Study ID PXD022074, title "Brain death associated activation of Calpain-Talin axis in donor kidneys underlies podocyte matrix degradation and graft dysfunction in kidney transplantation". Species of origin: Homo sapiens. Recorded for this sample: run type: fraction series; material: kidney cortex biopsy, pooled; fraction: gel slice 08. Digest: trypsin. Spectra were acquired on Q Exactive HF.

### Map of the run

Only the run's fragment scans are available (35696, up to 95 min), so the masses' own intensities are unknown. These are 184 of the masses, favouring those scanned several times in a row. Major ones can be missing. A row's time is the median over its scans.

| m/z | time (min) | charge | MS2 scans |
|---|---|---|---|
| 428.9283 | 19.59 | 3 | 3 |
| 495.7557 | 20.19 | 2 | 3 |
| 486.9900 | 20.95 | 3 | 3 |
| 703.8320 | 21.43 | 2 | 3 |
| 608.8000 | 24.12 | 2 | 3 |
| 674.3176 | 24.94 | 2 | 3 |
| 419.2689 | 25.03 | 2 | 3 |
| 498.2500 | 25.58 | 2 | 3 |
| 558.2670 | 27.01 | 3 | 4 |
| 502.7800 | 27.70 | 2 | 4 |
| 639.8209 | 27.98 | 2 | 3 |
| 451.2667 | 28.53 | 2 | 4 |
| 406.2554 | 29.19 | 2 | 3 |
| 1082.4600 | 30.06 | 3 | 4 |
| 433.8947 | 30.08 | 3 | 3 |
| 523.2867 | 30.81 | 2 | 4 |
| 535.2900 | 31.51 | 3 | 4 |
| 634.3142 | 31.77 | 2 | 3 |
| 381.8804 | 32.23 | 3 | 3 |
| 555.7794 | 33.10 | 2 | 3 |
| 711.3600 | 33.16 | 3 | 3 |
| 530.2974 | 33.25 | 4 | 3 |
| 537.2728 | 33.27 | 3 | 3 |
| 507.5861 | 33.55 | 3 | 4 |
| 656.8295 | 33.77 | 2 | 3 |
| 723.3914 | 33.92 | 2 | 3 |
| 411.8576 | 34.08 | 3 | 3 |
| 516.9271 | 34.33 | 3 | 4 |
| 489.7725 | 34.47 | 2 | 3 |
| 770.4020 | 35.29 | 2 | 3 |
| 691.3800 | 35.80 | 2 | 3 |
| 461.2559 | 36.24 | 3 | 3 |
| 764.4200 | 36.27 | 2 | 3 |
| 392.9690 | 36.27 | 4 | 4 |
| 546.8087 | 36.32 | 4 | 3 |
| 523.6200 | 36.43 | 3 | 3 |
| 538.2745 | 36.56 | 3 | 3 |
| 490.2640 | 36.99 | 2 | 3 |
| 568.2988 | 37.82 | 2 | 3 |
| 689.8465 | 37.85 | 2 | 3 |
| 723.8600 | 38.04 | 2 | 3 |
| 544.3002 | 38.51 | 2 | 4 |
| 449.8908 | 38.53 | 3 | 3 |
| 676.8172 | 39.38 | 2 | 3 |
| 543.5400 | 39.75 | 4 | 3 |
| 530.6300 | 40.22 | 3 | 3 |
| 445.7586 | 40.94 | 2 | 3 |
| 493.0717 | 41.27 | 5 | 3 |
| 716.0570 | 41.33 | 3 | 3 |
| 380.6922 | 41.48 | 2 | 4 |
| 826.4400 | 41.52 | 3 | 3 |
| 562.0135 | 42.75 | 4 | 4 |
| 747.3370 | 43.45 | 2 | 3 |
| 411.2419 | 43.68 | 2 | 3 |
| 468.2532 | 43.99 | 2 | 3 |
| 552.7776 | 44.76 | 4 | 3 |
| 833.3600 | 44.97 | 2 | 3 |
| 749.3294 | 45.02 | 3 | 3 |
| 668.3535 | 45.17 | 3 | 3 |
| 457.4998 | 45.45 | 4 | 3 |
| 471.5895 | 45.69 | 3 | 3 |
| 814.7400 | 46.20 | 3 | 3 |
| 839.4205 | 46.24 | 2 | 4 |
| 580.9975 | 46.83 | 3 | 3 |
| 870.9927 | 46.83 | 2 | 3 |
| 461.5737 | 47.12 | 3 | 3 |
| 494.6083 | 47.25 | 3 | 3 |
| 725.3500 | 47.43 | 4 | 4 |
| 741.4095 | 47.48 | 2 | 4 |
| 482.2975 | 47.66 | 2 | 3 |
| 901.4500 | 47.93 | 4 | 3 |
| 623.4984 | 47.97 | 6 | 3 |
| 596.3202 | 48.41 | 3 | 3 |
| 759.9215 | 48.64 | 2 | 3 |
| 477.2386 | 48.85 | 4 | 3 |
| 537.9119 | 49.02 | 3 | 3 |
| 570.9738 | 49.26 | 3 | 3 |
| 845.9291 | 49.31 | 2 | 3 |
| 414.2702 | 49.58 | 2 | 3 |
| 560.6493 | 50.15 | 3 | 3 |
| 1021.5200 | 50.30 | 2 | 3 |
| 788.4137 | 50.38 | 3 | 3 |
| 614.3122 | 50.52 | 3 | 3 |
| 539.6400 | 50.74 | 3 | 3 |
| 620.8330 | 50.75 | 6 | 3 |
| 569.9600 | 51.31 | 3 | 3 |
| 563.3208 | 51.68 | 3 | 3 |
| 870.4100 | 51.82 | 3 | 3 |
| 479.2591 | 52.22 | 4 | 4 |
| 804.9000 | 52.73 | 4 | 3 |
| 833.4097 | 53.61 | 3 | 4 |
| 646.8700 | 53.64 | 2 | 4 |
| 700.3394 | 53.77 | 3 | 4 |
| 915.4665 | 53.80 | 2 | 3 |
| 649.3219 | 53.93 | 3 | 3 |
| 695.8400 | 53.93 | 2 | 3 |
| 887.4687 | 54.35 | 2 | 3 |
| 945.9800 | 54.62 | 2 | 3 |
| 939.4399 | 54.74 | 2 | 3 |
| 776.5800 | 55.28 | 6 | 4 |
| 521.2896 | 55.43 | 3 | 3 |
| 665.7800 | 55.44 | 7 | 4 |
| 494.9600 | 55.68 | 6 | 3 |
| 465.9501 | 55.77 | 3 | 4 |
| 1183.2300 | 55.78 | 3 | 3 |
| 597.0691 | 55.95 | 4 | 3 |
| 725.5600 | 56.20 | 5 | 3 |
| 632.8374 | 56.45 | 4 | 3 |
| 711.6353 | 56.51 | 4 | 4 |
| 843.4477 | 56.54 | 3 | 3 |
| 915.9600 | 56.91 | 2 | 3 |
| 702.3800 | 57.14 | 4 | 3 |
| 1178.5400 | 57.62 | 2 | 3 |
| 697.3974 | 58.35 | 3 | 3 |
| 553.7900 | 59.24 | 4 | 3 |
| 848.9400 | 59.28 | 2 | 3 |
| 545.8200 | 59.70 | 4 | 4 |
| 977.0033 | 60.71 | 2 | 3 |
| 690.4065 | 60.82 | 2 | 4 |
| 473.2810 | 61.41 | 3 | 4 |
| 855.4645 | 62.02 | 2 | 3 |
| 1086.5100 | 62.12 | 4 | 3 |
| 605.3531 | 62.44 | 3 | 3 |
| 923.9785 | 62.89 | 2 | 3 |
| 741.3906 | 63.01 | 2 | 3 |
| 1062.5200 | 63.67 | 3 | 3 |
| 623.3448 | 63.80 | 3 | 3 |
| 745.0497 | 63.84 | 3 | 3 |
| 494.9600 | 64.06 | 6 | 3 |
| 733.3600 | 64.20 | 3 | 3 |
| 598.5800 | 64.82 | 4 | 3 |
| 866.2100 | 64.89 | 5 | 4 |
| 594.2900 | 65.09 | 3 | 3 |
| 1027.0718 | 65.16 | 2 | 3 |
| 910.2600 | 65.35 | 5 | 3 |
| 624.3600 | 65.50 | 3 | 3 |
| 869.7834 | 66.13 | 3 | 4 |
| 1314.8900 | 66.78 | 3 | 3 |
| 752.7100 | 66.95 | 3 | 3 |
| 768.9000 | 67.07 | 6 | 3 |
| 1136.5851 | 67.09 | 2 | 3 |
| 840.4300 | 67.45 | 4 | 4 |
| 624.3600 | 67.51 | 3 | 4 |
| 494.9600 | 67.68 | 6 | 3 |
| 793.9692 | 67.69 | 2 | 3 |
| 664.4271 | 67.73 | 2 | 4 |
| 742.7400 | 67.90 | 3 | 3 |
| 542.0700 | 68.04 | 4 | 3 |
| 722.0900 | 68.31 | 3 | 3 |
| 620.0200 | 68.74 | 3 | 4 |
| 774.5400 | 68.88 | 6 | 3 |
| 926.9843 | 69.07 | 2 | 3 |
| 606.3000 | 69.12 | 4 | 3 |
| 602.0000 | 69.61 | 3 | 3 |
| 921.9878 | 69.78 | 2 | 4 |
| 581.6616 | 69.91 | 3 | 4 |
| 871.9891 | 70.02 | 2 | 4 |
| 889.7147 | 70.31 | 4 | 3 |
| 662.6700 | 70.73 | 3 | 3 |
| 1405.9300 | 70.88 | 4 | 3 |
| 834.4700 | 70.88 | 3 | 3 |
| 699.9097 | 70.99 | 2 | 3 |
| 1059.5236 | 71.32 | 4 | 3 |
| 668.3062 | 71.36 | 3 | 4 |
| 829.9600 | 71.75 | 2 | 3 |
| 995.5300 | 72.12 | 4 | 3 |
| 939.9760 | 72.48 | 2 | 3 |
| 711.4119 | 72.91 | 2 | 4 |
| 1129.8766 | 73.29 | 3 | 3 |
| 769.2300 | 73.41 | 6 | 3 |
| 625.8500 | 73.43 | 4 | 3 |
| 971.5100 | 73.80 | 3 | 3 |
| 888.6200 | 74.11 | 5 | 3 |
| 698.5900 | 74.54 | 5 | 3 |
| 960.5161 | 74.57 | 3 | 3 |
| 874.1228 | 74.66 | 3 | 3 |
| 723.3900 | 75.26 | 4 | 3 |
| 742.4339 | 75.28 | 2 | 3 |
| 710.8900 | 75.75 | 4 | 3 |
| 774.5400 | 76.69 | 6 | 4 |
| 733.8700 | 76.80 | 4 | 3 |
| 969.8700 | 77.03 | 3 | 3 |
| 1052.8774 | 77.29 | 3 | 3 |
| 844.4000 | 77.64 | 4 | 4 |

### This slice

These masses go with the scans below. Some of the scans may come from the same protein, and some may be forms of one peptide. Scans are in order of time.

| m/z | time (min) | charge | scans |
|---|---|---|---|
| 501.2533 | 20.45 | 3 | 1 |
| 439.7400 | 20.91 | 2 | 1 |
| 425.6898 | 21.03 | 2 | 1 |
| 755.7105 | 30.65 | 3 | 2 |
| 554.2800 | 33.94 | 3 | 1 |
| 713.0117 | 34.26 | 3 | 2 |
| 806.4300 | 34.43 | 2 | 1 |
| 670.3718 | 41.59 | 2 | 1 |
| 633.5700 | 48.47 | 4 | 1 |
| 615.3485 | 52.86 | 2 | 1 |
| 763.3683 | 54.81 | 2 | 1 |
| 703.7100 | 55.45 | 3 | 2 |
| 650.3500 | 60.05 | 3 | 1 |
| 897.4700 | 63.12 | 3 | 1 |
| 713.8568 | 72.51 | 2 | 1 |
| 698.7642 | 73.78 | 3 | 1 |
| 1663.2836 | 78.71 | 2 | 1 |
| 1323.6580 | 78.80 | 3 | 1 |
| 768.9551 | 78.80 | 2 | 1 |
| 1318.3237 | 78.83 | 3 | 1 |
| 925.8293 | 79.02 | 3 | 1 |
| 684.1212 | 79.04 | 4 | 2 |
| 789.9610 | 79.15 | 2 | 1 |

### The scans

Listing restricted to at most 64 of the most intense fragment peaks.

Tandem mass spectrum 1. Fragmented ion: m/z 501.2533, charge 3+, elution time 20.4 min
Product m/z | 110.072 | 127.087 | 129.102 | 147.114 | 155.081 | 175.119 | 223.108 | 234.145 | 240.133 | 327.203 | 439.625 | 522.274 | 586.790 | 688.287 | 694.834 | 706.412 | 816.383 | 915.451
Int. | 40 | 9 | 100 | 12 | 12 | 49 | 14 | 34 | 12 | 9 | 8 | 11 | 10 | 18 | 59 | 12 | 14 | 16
Suggested sequence: LSEEKVKSEC(cam)HR
Estimated probability: 0.99
From: Transport and Golgi organization protein 1 homolog (MIA3, Q5JRA6)
Fragment ions:
mz,ion
175.119,y1
688.287,y5
816.383,y6
915.451,y7
522.274,y8++
586.790,y9++
694.834,y11++
110.072,Imm-H

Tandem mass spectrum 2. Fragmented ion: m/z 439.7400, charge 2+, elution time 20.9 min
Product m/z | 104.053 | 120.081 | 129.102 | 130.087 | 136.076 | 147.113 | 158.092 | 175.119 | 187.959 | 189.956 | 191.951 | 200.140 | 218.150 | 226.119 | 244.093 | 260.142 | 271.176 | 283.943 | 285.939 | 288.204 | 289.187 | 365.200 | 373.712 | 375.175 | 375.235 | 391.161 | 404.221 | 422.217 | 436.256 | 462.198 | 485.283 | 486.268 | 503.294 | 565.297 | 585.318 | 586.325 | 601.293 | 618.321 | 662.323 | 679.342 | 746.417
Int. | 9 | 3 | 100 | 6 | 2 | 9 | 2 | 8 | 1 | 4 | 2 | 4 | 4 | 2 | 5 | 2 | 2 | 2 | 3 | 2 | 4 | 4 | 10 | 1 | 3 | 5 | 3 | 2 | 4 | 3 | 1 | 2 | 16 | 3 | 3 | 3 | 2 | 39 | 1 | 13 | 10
Suggested sequence: AKNEFAAK
Estimated probability: 0.99
From: Vacuolar protein sorting-associated protein 16 homolog (VPS16, Q9H269)
Fragment ions:
mz,ion
147.113,y1
218.150,y2
289.187,y3
436.256,y4
565.297,y5
679.342,y6
404.221,y7++
200.140,b2
129.102,y1-H2O
130.087,y1-NH3
271.176,y3-H2O
120.081,Imm-F

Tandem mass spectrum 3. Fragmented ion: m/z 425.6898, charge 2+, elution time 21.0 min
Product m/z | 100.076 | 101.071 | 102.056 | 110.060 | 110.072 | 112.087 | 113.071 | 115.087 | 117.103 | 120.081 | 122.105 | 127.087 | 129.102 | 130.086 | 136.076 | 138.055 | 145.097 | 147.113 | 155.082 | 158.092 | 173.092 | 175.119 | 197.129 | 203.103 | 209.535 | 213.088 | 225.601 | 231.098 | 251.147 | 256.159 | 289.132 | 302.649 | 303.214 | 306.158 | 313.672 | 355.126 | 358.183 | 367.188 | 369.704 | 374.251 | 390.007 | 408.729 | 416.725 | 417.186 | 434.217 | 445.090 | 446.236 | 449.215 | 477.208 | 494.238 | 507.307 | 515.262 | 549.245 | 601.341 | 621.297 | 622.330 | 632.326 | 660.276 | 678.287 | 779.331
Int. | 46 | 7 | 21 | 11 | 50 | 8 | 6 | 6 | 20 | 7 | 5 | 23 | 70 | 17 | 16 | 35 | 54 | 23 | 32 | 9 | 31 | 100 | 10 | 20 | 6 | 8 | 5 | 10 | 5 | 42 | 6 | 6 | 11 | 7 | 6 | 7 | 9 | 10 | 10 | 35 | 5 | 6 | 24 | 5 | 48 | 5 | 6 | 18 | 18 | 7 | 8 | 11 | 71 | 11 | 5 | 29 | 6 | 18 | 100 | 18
Suggested sequence: ATEDQMR
Estimated probability: 0.99
From: Vacuolar protein sorting-associated protein 16 homolog (VPS16, Q9H269)
Fragment ions:
mz,ion
175.119,y1
306.158,y2
434.217,y3
549.245,y4
678.287,y5
779.331,y6
173.092,b2
158.092,y1-NH3
289.132,y2-NH3
417.186,y3-NH3
660.276,y5-H2O
155.082,b2-H2O
145.097,a2
203.103,internal TE-CO
213.088,internal TE-H2O
231.098,internal TE
101.071,Imm-Q
102.056,Imm-E
112.087,Imm-R-NH3

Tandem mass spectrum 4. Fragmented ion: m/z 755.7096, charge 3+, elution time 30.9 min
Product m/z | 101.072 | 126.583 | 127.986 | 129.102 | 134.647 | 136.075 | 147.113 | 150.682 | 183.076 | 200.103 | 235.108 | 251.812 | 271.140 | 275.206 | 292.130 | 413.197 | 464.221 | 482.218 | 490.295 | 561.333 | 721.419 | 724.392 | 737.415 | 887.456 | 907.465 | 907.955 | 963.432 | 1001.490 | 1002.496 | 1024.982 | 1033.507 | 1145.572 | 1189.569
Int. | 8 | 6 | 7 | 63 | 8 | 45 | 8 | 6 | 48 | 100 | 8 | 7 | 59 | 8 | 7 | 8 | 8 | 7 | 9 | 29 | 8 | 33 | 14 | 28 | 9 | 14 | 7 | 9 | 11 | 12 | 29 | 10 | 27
Suggested sequence: AQAYQTGKDISTNYYASQKK
Estimated probability: 0.99
From: Endoplasmin (HSP90B1, P14625)
Fragment ions:
mz,ion
147.113,y1
275.206,y2
490.295,y4
561.333,y5
724.392,y6
887.456,y7
1001.490,y8
1189.569,y10
1033.507,y18++
200.103,b2
271.140,b3
963.432,b9
482.218,b9++
129.102,y1-H2O
907.465,y16-H2O++
907.955,y16-NH3++
1024.982,y18-NH3++
183.076,b2-NH3
1145.572,b11-H2O
235.108,internal AY
101.072,Imm-Q
136.075,Imm-Y
1002.496,y8 13C

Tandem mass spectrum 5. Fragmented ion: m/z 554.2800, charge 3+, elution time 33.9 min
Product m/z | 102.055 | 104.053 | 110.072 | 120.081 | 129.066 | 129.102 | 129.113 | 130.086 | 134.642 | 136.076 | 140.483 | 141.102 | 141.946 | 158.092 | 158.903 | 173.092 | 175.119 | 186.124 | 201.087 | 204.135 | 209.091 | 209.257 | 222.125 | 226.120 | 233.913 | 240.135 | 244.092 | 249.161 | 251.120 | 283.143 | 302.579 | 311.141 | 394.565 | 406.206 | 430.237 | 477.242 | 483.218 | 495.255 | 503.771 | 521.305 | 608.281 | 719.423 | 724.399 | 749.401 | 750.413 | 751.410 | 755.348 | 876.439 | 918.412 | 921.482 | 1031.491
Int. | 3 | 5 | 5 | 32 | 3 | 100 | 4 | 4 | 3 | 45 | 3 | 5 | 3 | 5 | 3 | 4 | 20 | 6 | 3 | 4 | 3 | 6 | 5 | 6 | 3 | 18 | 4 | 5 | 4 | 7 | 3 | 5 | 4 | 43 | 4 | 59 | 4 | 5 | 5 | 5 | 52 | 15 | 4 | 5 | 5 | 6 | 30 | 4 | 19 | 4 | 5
Suggested sequence: EKQDKIYFMAGSSR as its M+1 isotope
Estimated probability: 0.99
From: Endoplasmin (HSP90B1, P14625)
Fragment ions:
mz,ion
175.119,y1
406.206,y4
477.242,y5
608.281,y6
755.348,y7
918.412,y8
1031.491,y9
251.120,b4++
158.092,y1-NH3
240.135,b2-H2O
483.218,b4-H2O
724.399,b6-H2O
102.055,a1
129.066,internal AG
244.092,internal QD
283.143,internal YF-CO
311.141,internal YF
104.053,Imm-M
120.081,Imm-F
129.113,Imm-R
136.076,Imm-Y

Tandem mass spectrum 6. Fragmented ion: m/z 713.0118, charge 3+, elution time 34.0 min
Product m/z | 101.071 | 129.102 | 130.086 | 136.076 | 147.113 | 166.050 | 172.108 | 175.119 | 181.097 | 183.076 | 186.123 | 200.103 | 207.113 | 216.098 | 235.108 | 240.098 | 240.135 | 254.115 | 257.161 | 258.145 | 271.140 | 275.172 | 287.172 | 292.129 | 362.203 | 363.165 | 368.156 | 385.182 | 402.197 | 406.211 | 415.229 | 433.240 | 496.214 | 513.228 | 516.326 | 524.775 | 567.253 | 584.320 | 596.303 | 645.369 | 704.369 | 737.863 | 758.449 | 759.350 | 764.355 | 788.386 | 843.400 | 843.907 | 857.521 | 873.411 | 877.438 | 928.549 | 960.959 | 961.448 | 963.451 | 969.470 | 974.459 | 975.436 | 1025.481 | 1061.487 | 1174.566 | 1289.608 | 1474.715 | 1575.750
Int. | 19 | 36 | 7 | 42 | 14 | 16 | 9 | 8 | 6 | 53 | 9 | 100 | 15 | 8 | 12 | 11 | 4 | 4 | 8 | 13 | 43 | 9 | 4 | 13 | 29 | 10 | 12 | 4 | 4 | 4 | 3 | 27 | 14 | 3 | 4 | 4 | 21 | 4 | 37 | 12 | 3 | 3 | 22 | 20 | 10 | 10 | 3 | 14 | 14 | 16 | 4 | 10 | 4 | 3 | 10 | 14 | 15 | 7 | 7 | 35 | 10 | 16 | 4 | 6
Against scan 4, the neutral mass is about 128.09 Da lighter. Recurring here: that scan's b2, b3, b9 and y1. Moved by the same mass: that scan's y4 to 362.203 (y3 here), y5 to 433.240 (y4 here), y6 to 596.303 (y5 here), y8 to 873.411 (y7 here), y10 to 1061.487 (y9 here).
Suggested sequence: AQAYQTGKDISTNYYASQK
Estimated probability: 0.99
From: Endoplasmin (HSP90B1, P14625)
Fragment ions:
mz,ion
147.113,y1
275.172,y2
362.203,y3
433.240,y4
596.303,y5
873.411,y7
974.459,y8
1061.487,y9
1174.566,y10
1289.608,y11
1474.715,y13
737.863,y13++
788.386,y14++
969.470,y17++
200.103,b2
271.140,b3
963.451,b9
129.102,y1-H2O
130.086,y1-NH3
257.161,y2-H2O
258.145,y2-NH3
415.229,y4-H2O
960.959,y17-NH3++
183.076,b2-NH3
254.115,b3-NH3
172.108,a2
186.123,internal GK
207.113,internal AY-CO
216.098,internal TN
235.108,internal AY
287.172,internal TGK
292.129,internal YQ
363.165,internal QAY
402.197,internal TGKD
101.071,Imm-Q
136.076,Imm-Y

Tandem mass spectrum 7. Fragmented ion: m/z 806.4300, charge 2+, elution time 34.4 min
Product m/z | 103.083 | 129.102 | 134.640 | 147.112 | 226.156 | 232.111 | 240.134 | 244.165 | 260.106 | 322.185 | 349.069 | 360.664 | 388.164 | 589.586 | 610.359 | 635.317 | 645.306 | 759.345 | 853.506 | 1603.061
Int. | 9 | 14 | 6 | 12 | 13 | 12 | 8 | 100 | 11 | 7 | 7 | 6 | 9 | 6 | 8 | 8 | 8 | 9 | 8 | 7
Suggested sequence: C(cam)VQKENPLTQAVPK
Estimated probability: 0.99
From: Complement component C7 (C7, P10643)
Fragment ions:
mz,ion
147.112,y1
244.165,y2
853.506,y8
260.106,b2
388.164,b3
645.306,b5
759.345,b6
635.317,b11++
129.102,y1-H2O
226.156,y2-H2O
232.111,a2
610.359,internal PLTQAV

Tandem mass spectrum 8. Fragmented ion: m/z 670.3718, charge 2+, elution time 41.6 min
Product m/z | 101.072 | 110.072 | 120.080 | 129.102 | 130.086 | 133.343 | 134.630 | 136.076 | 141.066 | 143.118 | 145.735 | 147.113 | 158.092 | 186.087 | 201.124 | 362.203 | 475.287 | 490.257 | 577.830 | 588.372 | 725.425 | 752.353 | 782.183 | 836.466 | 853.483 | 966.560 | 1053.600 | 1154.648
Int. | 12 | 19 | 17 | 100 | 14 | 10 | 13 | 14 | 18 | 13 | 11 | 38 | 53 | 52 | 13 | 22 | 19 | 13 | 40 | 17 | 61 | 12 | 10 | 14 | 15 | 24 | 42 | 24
Suggested sequence: NATSLQHLLSGAK
Estimated probability: 0.99
From: N-alpha-acetyltransferase 16, NatA auxiliary subunit (NAA16, Q6N069)
Fragment ions:
mz,ion
147.113,y1
362.203,y4
475.287,y5
588.372,y6
725.425,y7
853.483,y8
966.560,y9
1053.600,y10
1154.648,y11
577.830,y11++
186.087,b2
129.102,y1-H2O
130.086,y1-NH3
201.124,y2-NH3
836.466,y8-NH3
158.092,a2
101.072,Imm-Q
110.072,Imm-H

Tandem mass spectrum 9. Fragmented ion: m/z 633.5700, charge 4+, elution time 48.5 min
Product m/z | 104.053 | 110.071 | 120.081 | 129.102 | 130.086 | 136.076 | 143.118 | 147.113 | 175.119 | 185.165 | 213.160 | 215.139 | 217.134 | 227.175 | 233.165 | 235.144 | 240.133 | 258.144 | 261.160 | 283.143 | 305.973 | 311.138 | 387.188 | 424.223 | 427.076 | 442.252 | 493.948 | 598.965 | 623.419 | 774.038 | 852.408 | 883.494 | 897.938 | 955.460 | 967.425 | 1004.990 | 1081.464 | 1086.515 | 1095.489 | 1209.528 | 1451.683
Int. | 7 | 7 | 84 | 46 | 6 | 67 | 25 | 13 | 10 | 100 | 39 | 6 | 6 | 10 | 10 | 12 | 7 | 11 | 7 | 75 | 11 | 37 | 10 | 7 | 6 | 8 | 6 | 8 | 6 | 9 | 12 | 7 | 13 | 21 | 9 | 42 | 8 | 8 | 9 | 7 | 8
Suggested sequence: VLFYVDSEKLKQNDFNSVEEK
Estimated probability: 0.99
From: Complement component C7 (C7, P10643)
Fragment ions:
mz,ion
147.113,y1
852.408,y7
967.425,y8
1081.464,y9
1209.528,y10
897.938,y15++
598.965,y15+++
955.460,y16++
1004.990,y17++
1086.515,y18++
213.160,b2
129.102,y1-H2O
130.086,y1-NH3
258.144,y2-H2O
387.188,y3-H2O
185.165,a2
233.165,internal LF-CO
261.160,internal LF
283.143,internal FY-CO
311.138,internal FY
424.223,internal LFY
120.081,Imm-F
136.076,Imm-Y

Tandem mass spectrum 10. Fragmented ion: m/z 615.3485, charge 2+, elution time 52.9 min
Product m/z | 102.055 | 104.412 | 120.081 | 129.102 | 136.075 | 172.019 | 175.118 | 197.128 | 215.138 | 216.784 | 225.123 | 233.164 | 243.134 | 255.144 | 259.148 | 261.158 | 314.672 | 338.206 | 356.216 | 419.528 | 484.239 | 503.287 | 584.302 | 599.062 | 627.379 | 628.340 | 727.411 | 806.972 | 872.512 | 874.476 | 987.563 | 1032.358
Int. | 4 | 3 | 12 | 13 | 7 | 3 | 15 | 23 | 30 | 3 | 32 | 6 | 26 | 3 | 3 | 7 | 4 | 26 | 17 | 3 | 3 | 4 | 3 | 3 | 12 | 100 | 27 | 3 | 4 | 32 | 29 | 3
Suggested sequence: (ac)-SILFVPTSAPR
Estimated probability: 0.85
From: Endoplasmin (HSP90B1, P14625)
Fragment ions:
mz,ion
175.118,y1
628.340,y6
314.672,y6++
727.411,y7
874.476,y8
987.563,y9
243.134,b2
356.216,b3
503.287,b4
255.144,y2-NH3
225.123,b2-H2O
338.206,b3-H2O
102.055,a1
215.138,a2
197.128,internal VP
233.164,internal LF-CO
261.158,internal LF
120.081,Imm-F

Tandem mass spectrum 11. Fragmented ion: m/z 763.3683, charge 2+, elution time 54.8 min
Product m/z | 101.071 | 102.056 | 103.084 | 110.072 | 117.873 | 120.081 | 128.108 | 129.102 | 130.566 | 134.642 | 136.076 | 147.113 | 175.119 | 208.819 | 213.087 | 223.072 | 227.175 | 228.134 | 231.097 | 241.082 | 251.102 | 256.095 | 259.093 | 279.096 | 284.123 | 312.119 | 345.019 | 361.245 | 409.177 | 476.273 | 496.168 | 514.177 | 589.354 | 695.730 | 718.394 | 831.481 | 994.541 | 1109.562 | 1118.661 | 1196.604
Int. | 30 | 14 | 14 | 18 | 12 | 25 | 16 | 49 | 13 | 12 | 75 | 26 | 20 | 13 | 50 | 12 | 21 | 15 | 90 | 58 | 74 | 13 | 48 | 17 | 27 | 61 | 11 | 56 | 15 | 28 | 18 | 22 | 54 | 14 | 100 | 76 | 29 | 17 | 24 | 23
Suggested sequence: EEASDYLELDTIK
Estimated probability: 0.99
From: Endoplasmin (HSP90B1, P14625)
Fragment ions:
mz,ion
147.113,y1
361.245,y3
476.273,y4
589.354,y5
718.394,y6
831.481,y7
994.541,y8
1109.562,y9
1196.604,y10
259.093,b2
129.102,y1-H2O
241.082,b2-H2O
312.119,b3-H2O
514.177,b5-H2O
102.056,a1
231.097,a2
251.102,internal DY-CO
279.096,internal DY
136.076,Imm-Y

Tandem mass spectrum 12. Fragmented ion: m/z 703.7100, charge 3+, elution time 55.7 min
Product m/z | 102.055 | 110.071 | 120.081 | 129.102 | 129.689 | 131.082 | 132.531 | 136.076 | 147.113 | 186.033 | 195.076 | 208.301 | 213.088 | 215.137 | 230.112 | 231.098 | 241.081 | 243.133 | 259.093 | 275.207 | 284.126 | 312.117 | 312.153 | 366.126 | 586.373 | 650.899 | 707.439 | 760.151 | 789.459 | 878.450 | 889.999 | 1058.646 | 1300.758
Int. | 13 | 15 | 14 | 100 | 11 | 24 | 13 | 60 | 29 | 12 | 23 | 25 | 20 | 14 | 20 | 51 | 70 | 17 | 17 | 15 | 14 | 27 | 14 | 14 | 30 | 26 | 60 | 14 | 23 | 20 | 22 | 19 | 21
Suggested sequence: EEASDYLELDTIKNLVKK as its M+1 isotope
Estimated probability: 0.90
From: Endoplasmin (HSP90B1, P14625)
Fragment ions:
mz,ion
147.113,y1
275.207,y2
1058.646,y9
586.373,y10++
650.899,y11++
707.439,y12++
889.999,y15++
259.093,b2
129.102,y1-H2O
241.081,b2-H2O
312.117,b3-H2O
102.055,a1
231.098,a2
215.137,internal TI
243.133,internal LE
136.076,Imm-Y

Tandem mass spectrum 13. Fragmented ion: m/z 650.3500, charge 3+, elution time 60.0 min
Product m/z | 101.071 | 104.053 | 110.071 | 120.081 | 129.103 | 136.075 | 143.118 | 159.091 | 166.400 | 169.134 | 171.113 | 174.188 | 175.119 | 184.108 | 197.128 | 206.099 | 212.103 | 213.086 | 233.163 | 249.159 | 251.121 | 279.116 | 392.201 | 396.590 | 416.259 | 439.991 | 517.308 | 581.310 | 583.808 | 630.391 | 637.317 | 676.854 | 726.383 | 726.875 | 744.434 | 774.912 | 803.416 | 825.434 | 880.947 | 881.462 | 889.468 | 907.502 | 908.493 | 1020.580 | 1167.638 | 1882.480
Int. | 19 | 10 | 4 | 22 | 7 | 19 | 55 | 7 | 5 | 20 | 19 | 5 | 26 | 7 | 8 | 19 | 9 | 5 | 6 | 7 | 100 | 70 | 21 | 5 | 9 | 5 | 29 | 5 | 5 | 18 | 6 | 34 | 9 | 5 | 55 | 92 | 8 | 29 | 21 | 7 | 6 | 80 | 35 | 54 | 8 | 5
Suggested sequence: GLQTPVWTEYESILRR as its M+1 isotope
Estimated probability: 0.90
From: Fucose mutarotase (FUOM, A2VDF0)
Fragment ions:
mz,ion
175.119,y1
583.808,y9++
676.854,y10++
726.383,y11++
774.912,y12++
825.434,y13++
889.468,y14++
171.113,b2
880.947,y14-NH3++
143.118,a2
101.071,Imm-Q
136.075,Imm-Y
159.091,Imm-W

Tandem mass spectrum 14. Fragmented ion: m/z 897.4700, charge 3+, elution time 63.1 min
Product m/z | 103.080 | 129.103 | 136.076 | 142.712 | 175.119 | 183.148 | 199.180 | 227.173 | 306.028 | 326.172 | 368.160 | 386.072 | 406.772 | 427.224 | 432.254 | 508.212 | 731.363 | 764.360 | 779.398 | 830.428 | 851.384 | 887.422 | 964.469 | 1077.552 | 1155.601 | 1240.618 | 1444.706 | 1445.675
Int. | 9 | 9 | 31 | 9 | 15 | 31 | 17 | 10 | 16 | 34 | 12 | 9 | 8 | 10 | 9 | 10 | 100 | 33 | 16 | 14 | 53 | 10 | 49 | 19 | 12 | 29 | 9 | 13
Suggested sequence: LLPLDTYVESPAAVM(ox)ELVPSDKER as its M+2 isotope
Estimated probability: 0.85
Alternatives: LLPLDTYVESP(ox)AAVMELVPSDKER as its M+2 isotope - 0.05
From: Fucose mutarotase (FUOM, A2VDF0)
Fragment ions for the first candidate:
mz,ion
175.119,y1
432.254,y3
731.363,y6
830.428,y7
779.398,y14++
887.422,y16++
227.173,b2
199.180,a2
136.076,Imm-Y

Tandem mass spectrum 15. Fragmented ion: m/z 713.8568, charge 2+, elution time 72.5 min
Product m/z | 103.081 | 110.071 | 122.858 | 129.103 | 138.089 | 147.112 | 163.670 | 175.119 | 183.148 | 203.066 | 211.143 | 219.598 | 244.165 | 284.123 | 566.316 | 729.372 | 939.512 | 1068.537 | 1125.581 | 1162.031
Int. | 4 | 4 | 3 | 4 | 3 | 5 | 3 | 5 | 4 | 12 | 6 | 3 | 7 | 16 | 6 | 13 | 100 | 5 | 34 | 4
Suggested sequence: DSVGEPLYMLFR
Estimated probability: 0.99
From: Plexin-B1 (PLXNB1, O43157)
Fragment ions:
mz,ion
175.119,y1
566.316,y4
729.372,y5
939.512,y7
1068.537,y8
1125.581,y9
203.066,b2
284.123,b3-H2O
183.148,internal PL-CO
211.143,internal PL

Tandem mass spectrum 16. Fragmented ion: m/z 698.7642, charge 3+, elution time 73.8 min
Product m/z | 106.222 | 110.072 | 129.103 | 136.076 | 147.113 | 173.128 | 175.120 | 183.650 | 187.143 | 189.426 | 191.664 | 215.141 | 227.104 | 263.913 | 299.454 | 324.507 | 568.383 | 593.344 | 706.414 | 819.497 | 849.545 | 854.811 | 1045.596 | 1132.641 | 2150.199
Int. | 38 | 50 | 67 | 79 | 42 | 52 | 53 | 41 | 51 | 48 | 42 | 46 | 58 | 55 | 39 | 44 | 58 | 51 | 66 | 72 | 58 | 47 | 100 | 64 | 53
Suggested sequence: VALKGVPALLSPELLYALAR
Estimated probability: 0.90
From: Fucose mutarotase (FUOM, A2VDF0)
Fragment ions:
mz,ion
175.120,y1
593.344,y5
706.414,y6
819.497,y7
1045.596,y9
1132.641,y10
568.383,b6
849.545,b9
227.104,internal PE
136.076,Imm-Y

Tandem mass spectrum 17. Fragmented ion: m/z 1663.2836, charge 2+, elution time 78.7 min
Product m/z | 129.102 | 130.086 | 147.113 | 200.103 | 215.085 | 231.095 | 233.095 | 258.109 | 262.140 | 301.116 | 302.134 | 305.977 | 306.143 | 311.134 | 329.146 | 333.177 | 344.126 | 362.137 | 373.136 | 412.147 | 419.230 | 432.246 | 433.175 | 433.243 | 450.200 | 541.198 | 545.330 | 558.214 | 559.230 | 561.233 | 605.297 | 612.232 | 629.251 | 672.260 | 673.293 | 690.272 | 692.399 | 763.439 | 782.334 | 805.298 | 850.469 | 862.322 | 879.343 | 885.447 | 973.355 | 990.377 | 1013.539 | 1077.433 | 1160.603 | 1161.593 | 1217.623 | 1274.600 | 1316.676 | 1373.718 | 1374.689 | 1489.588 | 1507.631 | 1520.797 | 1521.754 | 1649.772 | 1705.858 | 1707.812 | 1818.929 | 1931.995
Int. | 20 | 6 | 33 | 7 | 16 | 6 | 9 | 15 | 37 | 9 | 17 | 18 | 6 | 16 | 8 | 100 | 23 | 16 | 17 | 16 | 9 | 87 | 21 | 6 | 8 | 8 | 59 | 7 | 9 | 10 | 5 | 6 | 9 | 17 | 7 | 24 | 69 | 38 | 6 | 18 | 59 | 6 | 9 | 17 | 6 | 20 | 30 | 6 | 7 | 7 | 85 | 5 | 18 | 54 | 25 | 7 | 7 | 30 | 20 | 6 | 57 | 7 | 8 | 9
Suggested sequence: MTEAQEDGQSTSELIGQFGVGFYSAFLVADK
Estimated probability: 0.99
From: Endoplasmin (HSP90B1, P14625)
Fragment ions:
mz,ion
147.113,y1
262.140,y2
333.177,y3
432.246,y4
545.330,y5
692.399,y6
763.439,y7
850.469,y8
1013.539,y9
1160.603,y10
1217.623,y11
1316.676,y12
1373.718,y13
1520.797,y14
1705.858,y16
1818.929,y17
1931.995,y18
233.095,b2
362.137,b3
433.175,b4
561.233,b5
690.272,b6
805.298,b7
862.322,b8
990.377,b9
1077.433,b10
1507.631,b14
129.102,y1-H2O
130.086,y1-NH3
215.085,b2-H2O
344.126,b3-H2O
672.260,b6-H2O
973.355,b9-NH3
1489.588,b14-H2O
200.103,internal AQ
231.095,internal TE
258.109,internal QE
301.116,internal DGQ
302.134,internal TEA
306.143,internal SAF
311.134,internal EAQ-H2O
329.146,internal EAQ
373.136,internal QED
419.230,internal SAFL

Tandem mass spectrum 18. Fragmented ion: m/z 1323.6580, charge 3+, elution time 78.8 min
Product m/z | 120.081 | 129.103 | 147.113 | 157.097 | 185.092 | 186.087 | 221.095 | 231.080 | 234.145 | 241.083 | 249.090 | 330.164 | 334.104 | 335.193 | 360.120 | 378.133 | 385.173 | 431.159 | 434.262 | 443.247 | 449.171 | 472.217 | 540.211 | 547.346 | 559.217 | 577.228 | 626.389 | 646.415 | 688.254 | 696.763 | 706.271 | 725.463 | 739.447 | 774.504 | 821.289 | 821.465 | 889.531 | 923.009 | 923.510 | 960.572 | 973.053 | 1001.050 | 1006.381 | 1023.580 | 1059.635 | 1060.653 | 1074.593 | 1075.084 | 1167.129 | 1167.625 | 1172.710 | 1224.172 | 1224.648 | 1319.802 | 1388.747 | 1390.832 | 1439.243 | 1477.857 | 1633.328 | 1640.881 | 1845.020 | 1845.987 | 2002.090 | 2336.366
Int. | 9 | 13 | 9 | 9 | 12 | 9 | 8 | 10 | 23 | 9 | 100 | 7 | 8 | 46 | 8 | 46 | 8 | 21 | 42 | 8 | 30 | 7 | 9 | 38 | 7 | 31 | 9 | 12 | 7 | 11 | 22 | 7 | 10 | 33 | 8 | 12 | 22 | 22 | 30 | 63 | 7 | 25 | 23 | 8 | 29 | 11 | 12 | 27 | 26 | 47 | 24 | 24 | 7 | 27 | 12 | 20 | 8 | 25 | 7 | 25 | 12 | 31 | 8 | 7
Suggested sequence: M(ox)TEAQEDGQSTSELIGQFGVGFYSAFLVADKVIVTSK
Estimated probability: 0.99
From: Endoplasmin (HSP90B1, P14625)
Fragment ions:
mz,ion
147.113,y1
234.145,y2
335.193,y3
434.262,y4
547.346,y5
646.415,y6
774.504,y7
889.531,y8
960.572,y9
1059.635,y10
1319.802,y12
1390.832,y13
1477.857,y14
1845.020,y17
923.009,y17++
1001.050,y19++
1074.593,y20++
1167.129,y22++
249.090,b2
378.133,b3
449.171,b4
577.228,b5
706.271,b6
821.289,b7
1006.381,b9
129.103,y1-H2O
185.092,b2-CH4SO
231.080,b2-H2O
360.120,b3-H2O
385.173,b4-CH4SO
431.159,b4-H2O
559.217,b5-H2O
688.254,b6-H2O
221.095,a2
157.097,internal GV
186.087,internal GQ
330.164,internal SEL
443.247,internal SELI
120.081,Imm-F
923.510,y17++ 13C
1167.625,y22++ 13C

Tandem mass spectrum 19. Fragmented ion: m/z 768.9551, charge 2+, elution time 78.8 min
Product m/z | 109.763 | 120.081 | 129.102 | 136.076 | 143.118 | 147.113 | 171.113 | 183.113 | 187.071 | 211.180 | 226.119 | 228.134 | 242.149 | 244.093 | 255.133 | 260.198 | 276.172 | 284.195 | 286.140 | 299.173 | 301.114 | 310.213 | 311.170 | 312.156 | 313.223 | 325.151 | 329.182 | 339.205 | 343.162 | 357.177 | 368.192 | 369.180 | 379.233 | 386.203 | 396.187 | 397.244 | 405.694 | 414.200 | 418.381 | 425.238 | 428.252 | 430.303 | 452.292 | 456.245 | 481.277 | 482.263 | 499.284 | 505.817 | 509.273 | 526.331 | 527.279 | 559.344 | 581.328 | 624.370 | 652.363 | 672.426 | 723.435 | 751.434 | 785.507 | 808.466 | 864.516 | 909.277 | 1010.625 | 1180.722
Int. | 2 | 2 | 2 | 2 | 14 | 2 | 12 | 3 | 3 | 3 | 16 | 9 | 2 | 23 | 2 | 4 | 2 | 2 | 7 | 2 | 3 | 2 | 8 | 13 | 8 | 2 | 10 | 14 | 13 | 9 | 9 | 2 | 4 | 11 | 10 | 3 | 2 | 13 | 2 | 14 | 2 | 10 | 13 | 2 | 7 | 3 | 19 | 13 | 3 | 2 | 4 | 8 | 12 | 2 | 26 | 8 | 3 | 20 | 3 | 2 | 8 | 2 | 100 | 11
Suggested sequence: ADGLGIPQLLEAVLK
Estimated probability: 0.99
From: Fucose mutarotase (FUOM, A2VDF0)
Fragment ions:
mz,ion
147.113,y1
260.198,y2
430.303,y4
559.344,y5
672.426,y6
785.507,y7
1010.625,y9
505.817,y9++
1180.722,y11
187.071,b2
244.093,b3
357.177,b4
414.200,b5
527.279,b6
129.102,y1-H2O
396.187,b5-H2O
509.273,b6-H2O
329.182,a4
386.203,a5
499.284,a6
143.118,internal GL-CO
171.113,internal GL
226.119,internal PQ
228.134,internal GLG
242.149,internal QL
284.195,internal LGI
286.140,internal DGL
339.205,internal IPQ
343.162,internal DGLG
581.328,internal PQLLE
652.363,internal PQLLEA

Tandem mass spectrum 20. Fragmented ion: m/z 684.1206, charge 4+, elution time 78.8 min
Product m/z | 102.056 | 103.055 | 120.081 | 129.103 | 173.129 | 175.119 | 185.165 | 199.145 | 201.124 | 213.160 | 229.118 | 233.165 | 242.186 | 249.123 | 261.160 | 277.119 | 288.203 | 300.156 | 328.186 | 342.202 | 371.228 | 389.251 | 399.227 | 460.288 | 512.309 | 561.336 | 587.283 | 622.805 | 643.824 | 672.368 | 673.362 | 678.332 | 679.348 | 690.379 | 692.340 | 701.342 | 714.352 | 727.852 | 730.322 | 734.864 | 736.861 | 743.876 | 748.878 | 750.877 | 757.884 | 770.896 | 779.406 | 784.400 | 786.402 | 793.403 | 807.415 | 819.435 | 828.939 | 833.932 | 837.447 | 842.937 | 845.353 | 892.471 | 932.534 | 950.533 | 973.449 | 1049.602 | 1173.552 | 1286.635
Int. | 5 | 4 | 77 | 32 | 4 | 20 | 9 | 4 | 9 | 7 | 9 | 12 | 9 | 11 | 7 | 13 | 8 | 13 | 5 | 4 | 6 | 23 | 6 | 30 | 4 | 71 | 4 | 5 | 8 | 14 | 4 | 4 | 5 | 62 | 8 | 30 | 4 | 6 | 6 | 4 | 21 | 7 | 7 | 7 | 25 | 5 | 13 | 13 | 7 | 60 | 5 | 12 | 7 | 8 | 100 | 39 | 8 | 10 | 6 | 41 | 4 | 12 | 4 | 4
Suggested sequence: IKEDEDDKTVLDLAVVLFETATLR
Estimated probability: 0.99
From: Endoplasmin (HSP90B1, P14625)
Fragment ions:
mz,ion
175.119,y1
288.203,y2
389.251,y3
460.288,y4
561.336,y5
690.379,y6
837.447,y7
950.533,y8
1049.602,y9
242.186,b2
371.228,b3
730.322,b6
845.353,b7
973.449,b8
587.283,b10++
643.824,b11++
701.342,b12++
757.884,b13++
793.403,b14++
842.937,b15++
892.471,b16++
672.368,y6-H2O
819.435,y7-H2O
692.340,b12-H2O++
748.878,b13-H2O++
784.400,b14-H2O++
833.932,b15-H2O++
173.129,internal TV-CO
185.165,internal VL-CO
199.145,internal VV
201.124,internal TV
213.160,internal VL
229.118,internal LD
233.165,internal LF-CO
249.123,internal FE-CO
261.160,internal LF
277.119,internal FE
300.156,internal DLA
328.186,internal VLD
342.202,internal LDL
399.227,internal DLAV
102.056,Imm-E
120.081,Imm-F

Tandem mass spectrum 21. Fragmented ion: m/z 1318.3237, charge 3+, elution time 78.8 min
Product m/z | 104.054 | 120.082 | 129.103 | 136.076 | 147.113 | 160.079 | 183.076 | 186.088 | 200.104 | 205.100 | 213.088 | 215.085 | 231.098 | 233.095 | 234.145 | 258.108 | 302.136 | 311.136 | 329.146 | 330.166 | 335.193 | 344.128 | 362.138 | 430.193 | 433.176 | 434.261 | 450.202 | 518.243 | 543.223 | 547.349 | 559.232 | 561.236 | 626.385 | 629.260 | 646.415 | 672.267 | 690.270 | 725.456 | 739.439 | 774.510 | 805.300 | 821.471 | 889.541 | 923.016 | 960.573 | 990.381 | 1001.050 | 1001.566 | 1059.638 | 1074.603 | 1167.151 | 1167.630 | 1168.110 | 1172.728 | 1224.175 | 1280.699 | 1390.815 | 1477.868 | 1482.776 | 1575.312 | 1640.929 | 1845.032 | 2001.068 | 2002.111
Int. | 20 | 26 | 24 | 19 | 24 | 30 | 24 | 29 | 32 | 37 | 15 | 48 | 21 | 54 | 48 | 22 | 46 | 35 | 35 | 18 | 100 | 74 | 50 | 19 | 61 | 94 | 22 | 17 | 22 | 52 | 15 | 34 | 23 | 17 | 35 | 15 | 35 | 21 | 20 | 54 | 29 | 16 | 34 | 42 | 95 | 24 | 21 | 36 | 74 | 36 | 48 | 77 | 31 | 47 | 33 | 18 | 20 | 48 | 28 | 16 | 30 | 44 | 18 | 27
Compared with scan 18, this peptide measures about 16.00 Da lighter. Recurring here: scan 18's y10, y13, y14, y17, y17++, y19++, y20++ and y22++. Moved by the same mass: that scan's b3 to 362.138, b4 to 433.176, b5 to 561.236, b6 to 690.270, b7 to 805.300.
Suggested sequence: MTEAQEDGQSTSELIGQFGVGFYSAFLVADKVIVTSK
Estimated probability: 0.99
From: Endoplasmin (HSP90B1, P14625)
Fragment ions:
mz,ion
147.113,y1
234.145,y2
335.193,y3
434.261,y4
547.349,y5
646.415,y6
774.510,y7
889.541,y8
960.573,y9
1059.638,y10
1172.728,y11
1390.815,y13
1477.868,y14
739.439,y14++
1640.929,y15
1845.032,y17
923.016,y17++
1001.050,y19++
1074.603,y20++
1167.151,y22++
233.095,b2
362.138,b3
433.176,b4
561.236,b5
690.270,b6
805.300,b7
990.381,b9
129.103,y1-H2O
215.085,b2-H2O
344.128,b3-H2O
543.223,b5-H2O
672.267,b6-H2O
205.100,a2
186.088,internal GQ
200.104,internal AQ
213.088,internal TE-H2O
231.098,internal TE
258.108,internal QE
302.136,internal TEA
311.136,internal EAQ-H2O
329.146,internal EAQ
330.166,internal SEL
430.193,internal TEAQ
104.054,Imm-M
120.082,Imm-F
136.076,Imm-Y

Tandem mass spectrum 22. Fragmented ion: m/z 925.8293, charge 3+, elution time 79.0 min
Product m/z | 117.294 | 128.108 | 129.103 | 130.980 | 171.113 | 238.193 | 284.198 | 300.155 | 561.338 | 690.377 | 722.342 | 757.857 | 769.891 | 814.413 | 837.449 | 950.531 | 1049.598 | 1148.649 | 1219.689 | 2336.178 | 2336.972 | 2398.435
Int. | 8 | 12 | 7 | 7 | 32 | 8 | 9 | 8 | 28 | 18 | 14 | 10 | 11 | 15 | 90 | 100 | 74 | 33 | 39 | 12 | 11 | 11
Suggested sequence: (ac)-IKEDEDDKTVLDLAVVLFETATLR
Estimated probability: 0.35
From: Endoplasmin (HSP90B1, P14625), if the peptide is right
Fragment ions:
mz,ion
561.338,y5
690.377,y6
837.449,y7
950.531,y8
1049.598,y9
1148.649,y10
1219.689,y11
284.198,b2
722.342,b12++
814.413,b14++
769.891,b13-H2O++
128.108,a1
171.113,internal AV
300.155,internal DLA

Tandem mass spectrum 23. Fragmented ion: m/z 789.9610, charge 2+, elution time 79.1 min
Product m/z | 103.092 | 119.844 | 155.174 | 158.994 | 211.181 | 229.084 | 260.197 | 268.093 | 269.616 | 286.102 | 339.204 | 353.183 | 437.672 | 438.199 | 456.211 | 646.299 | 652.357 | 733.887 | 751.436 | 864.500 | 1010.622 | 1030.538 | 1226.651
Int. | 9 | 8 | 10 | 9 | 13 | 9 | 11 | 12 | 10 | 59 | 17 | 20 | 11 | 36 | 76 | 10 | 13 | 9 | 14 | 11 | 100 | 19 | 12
Suggested sequence: (ac)-ADGLGIPQLLEAVLK
Estimated probability: 0.40
From: Fucose mutarotase (FUOM, A2VDF0), if the peptide is right
Fragment ions:
mz,ion
260.197,y2
1010.622,y9
229.084,b2
286.102,b3
456.211,b5
268.093,b3-H2O
438.199,b5-H2O
339.204,internal IPQ

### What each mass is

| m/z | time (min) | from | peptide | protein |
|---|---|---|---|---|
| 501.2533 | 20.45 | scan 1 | LSEEKVKSEC(cam)HR | MIA3 |
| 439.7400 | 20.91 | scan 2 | AKNEFAAK | VPS16 |
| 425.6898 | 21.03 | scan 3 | ATEDQMR | VPS16 |
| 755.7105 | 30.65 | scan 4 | AQAYQTGKDISTNYYASQKK | HSP90B1 |
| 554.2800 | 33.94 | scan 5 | EKQDKIYFMAGSSR as its M+1 isotope | HSP90B1 |
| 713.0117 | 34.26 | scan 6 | AQAYQTGKDISTNYYASQK | HSP90B1 |
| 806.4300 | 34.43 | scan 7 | C(cam)VQKENPLTQAVPK | C7 |
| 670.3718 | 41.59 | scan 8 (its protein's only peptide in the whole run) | NATSLQHLLSGAK | NAA16 (rests on one peptide) |
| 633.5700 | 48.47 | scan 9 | VLFYVDSEKLKQNDFNSVEEK | C7 |
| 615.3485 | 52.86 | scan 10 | (ac)-SILFVPTSAPR | HSP90B1 |
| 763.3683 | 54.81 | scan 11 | EEASDYLELDTIK | HSP90B1 |
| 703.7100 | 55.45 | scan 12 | EEASDYLELDTIKNLVKK as its M+1 isotope | HSP90B1 |
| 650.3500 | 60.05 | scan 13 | GLQTPVWTEYESILRR as its M+1 isotope | FUOM |
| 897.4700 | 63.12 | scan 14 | LLPLDTYVESPAAVM(ox)ELVPSDKER as its M+2 isotope (site uncertain) | FUOM |
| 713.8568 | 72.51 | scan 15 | DSVGEPLYMLFR | PLXNB1 |
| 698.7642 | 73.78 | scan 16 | VALKGVPALLSPELLYALAR | FUOM |
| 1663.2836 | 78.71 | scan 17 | MTEAQEDGQSTSELIGQFGVGFYSAFLVADK | HSP90B1 |
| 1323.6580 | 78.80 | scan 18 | M(ox)TEAQEDGQSTSELIGQFGVGFYSAFLVADKVIVTSK | HSP90B1 |
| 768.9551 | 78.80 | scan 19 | ADGLGIPQLLEAVLK | FUOM |
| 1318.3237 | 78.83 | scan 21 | MTEAQEDGQSTSELIGQFGVGFYSAFLVADKVIVTSK | HSP90B1 |
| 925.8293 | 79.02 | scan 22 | (ac)-IKEDEDDKTVLDLAVVLFETATLR (only a guess) | HSP90B1, if the peptide is right |
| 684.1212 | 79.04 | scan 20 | IKEDEDDKTVLDLAVVLFETATLR | HSP90B1 |
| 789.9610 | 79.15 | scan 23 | (ac)-ADGLGIPQLLEAVLK (only a guess) | FUOM, if the peptide is right |

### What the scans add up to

- Scans 2 and 3: 2 peptides of Vacuolar protein sorting-associated protein 16 homolog (VPS16, Q9H269). These scans cover residues 661-675 of its 839 residues.
- Scans 4, 5, 6, 10, 11, 12, 17, 18, 20 and 21: 9 peptides of Endoplasmin (HSP90B1, P14625). These scans cover residues 178-214, 253-270, 385-395, 533-546, 664-683 and 701-724 of its 803 residues. Scan 22 may belong here too.
- Scans 7 and 9: 2 peptides of Complement component C7 (C7, P10643). These scans cover residues 315-335 and 688-701 of its 843 residues.
- Scans 13, 14, 16 and 19: 4 peptides of Fucose mutarotase (FUOM, A2VDF0). These scans cover residues 2-21 and 50-104 of its 154 residues. Scan 23 may belong here too.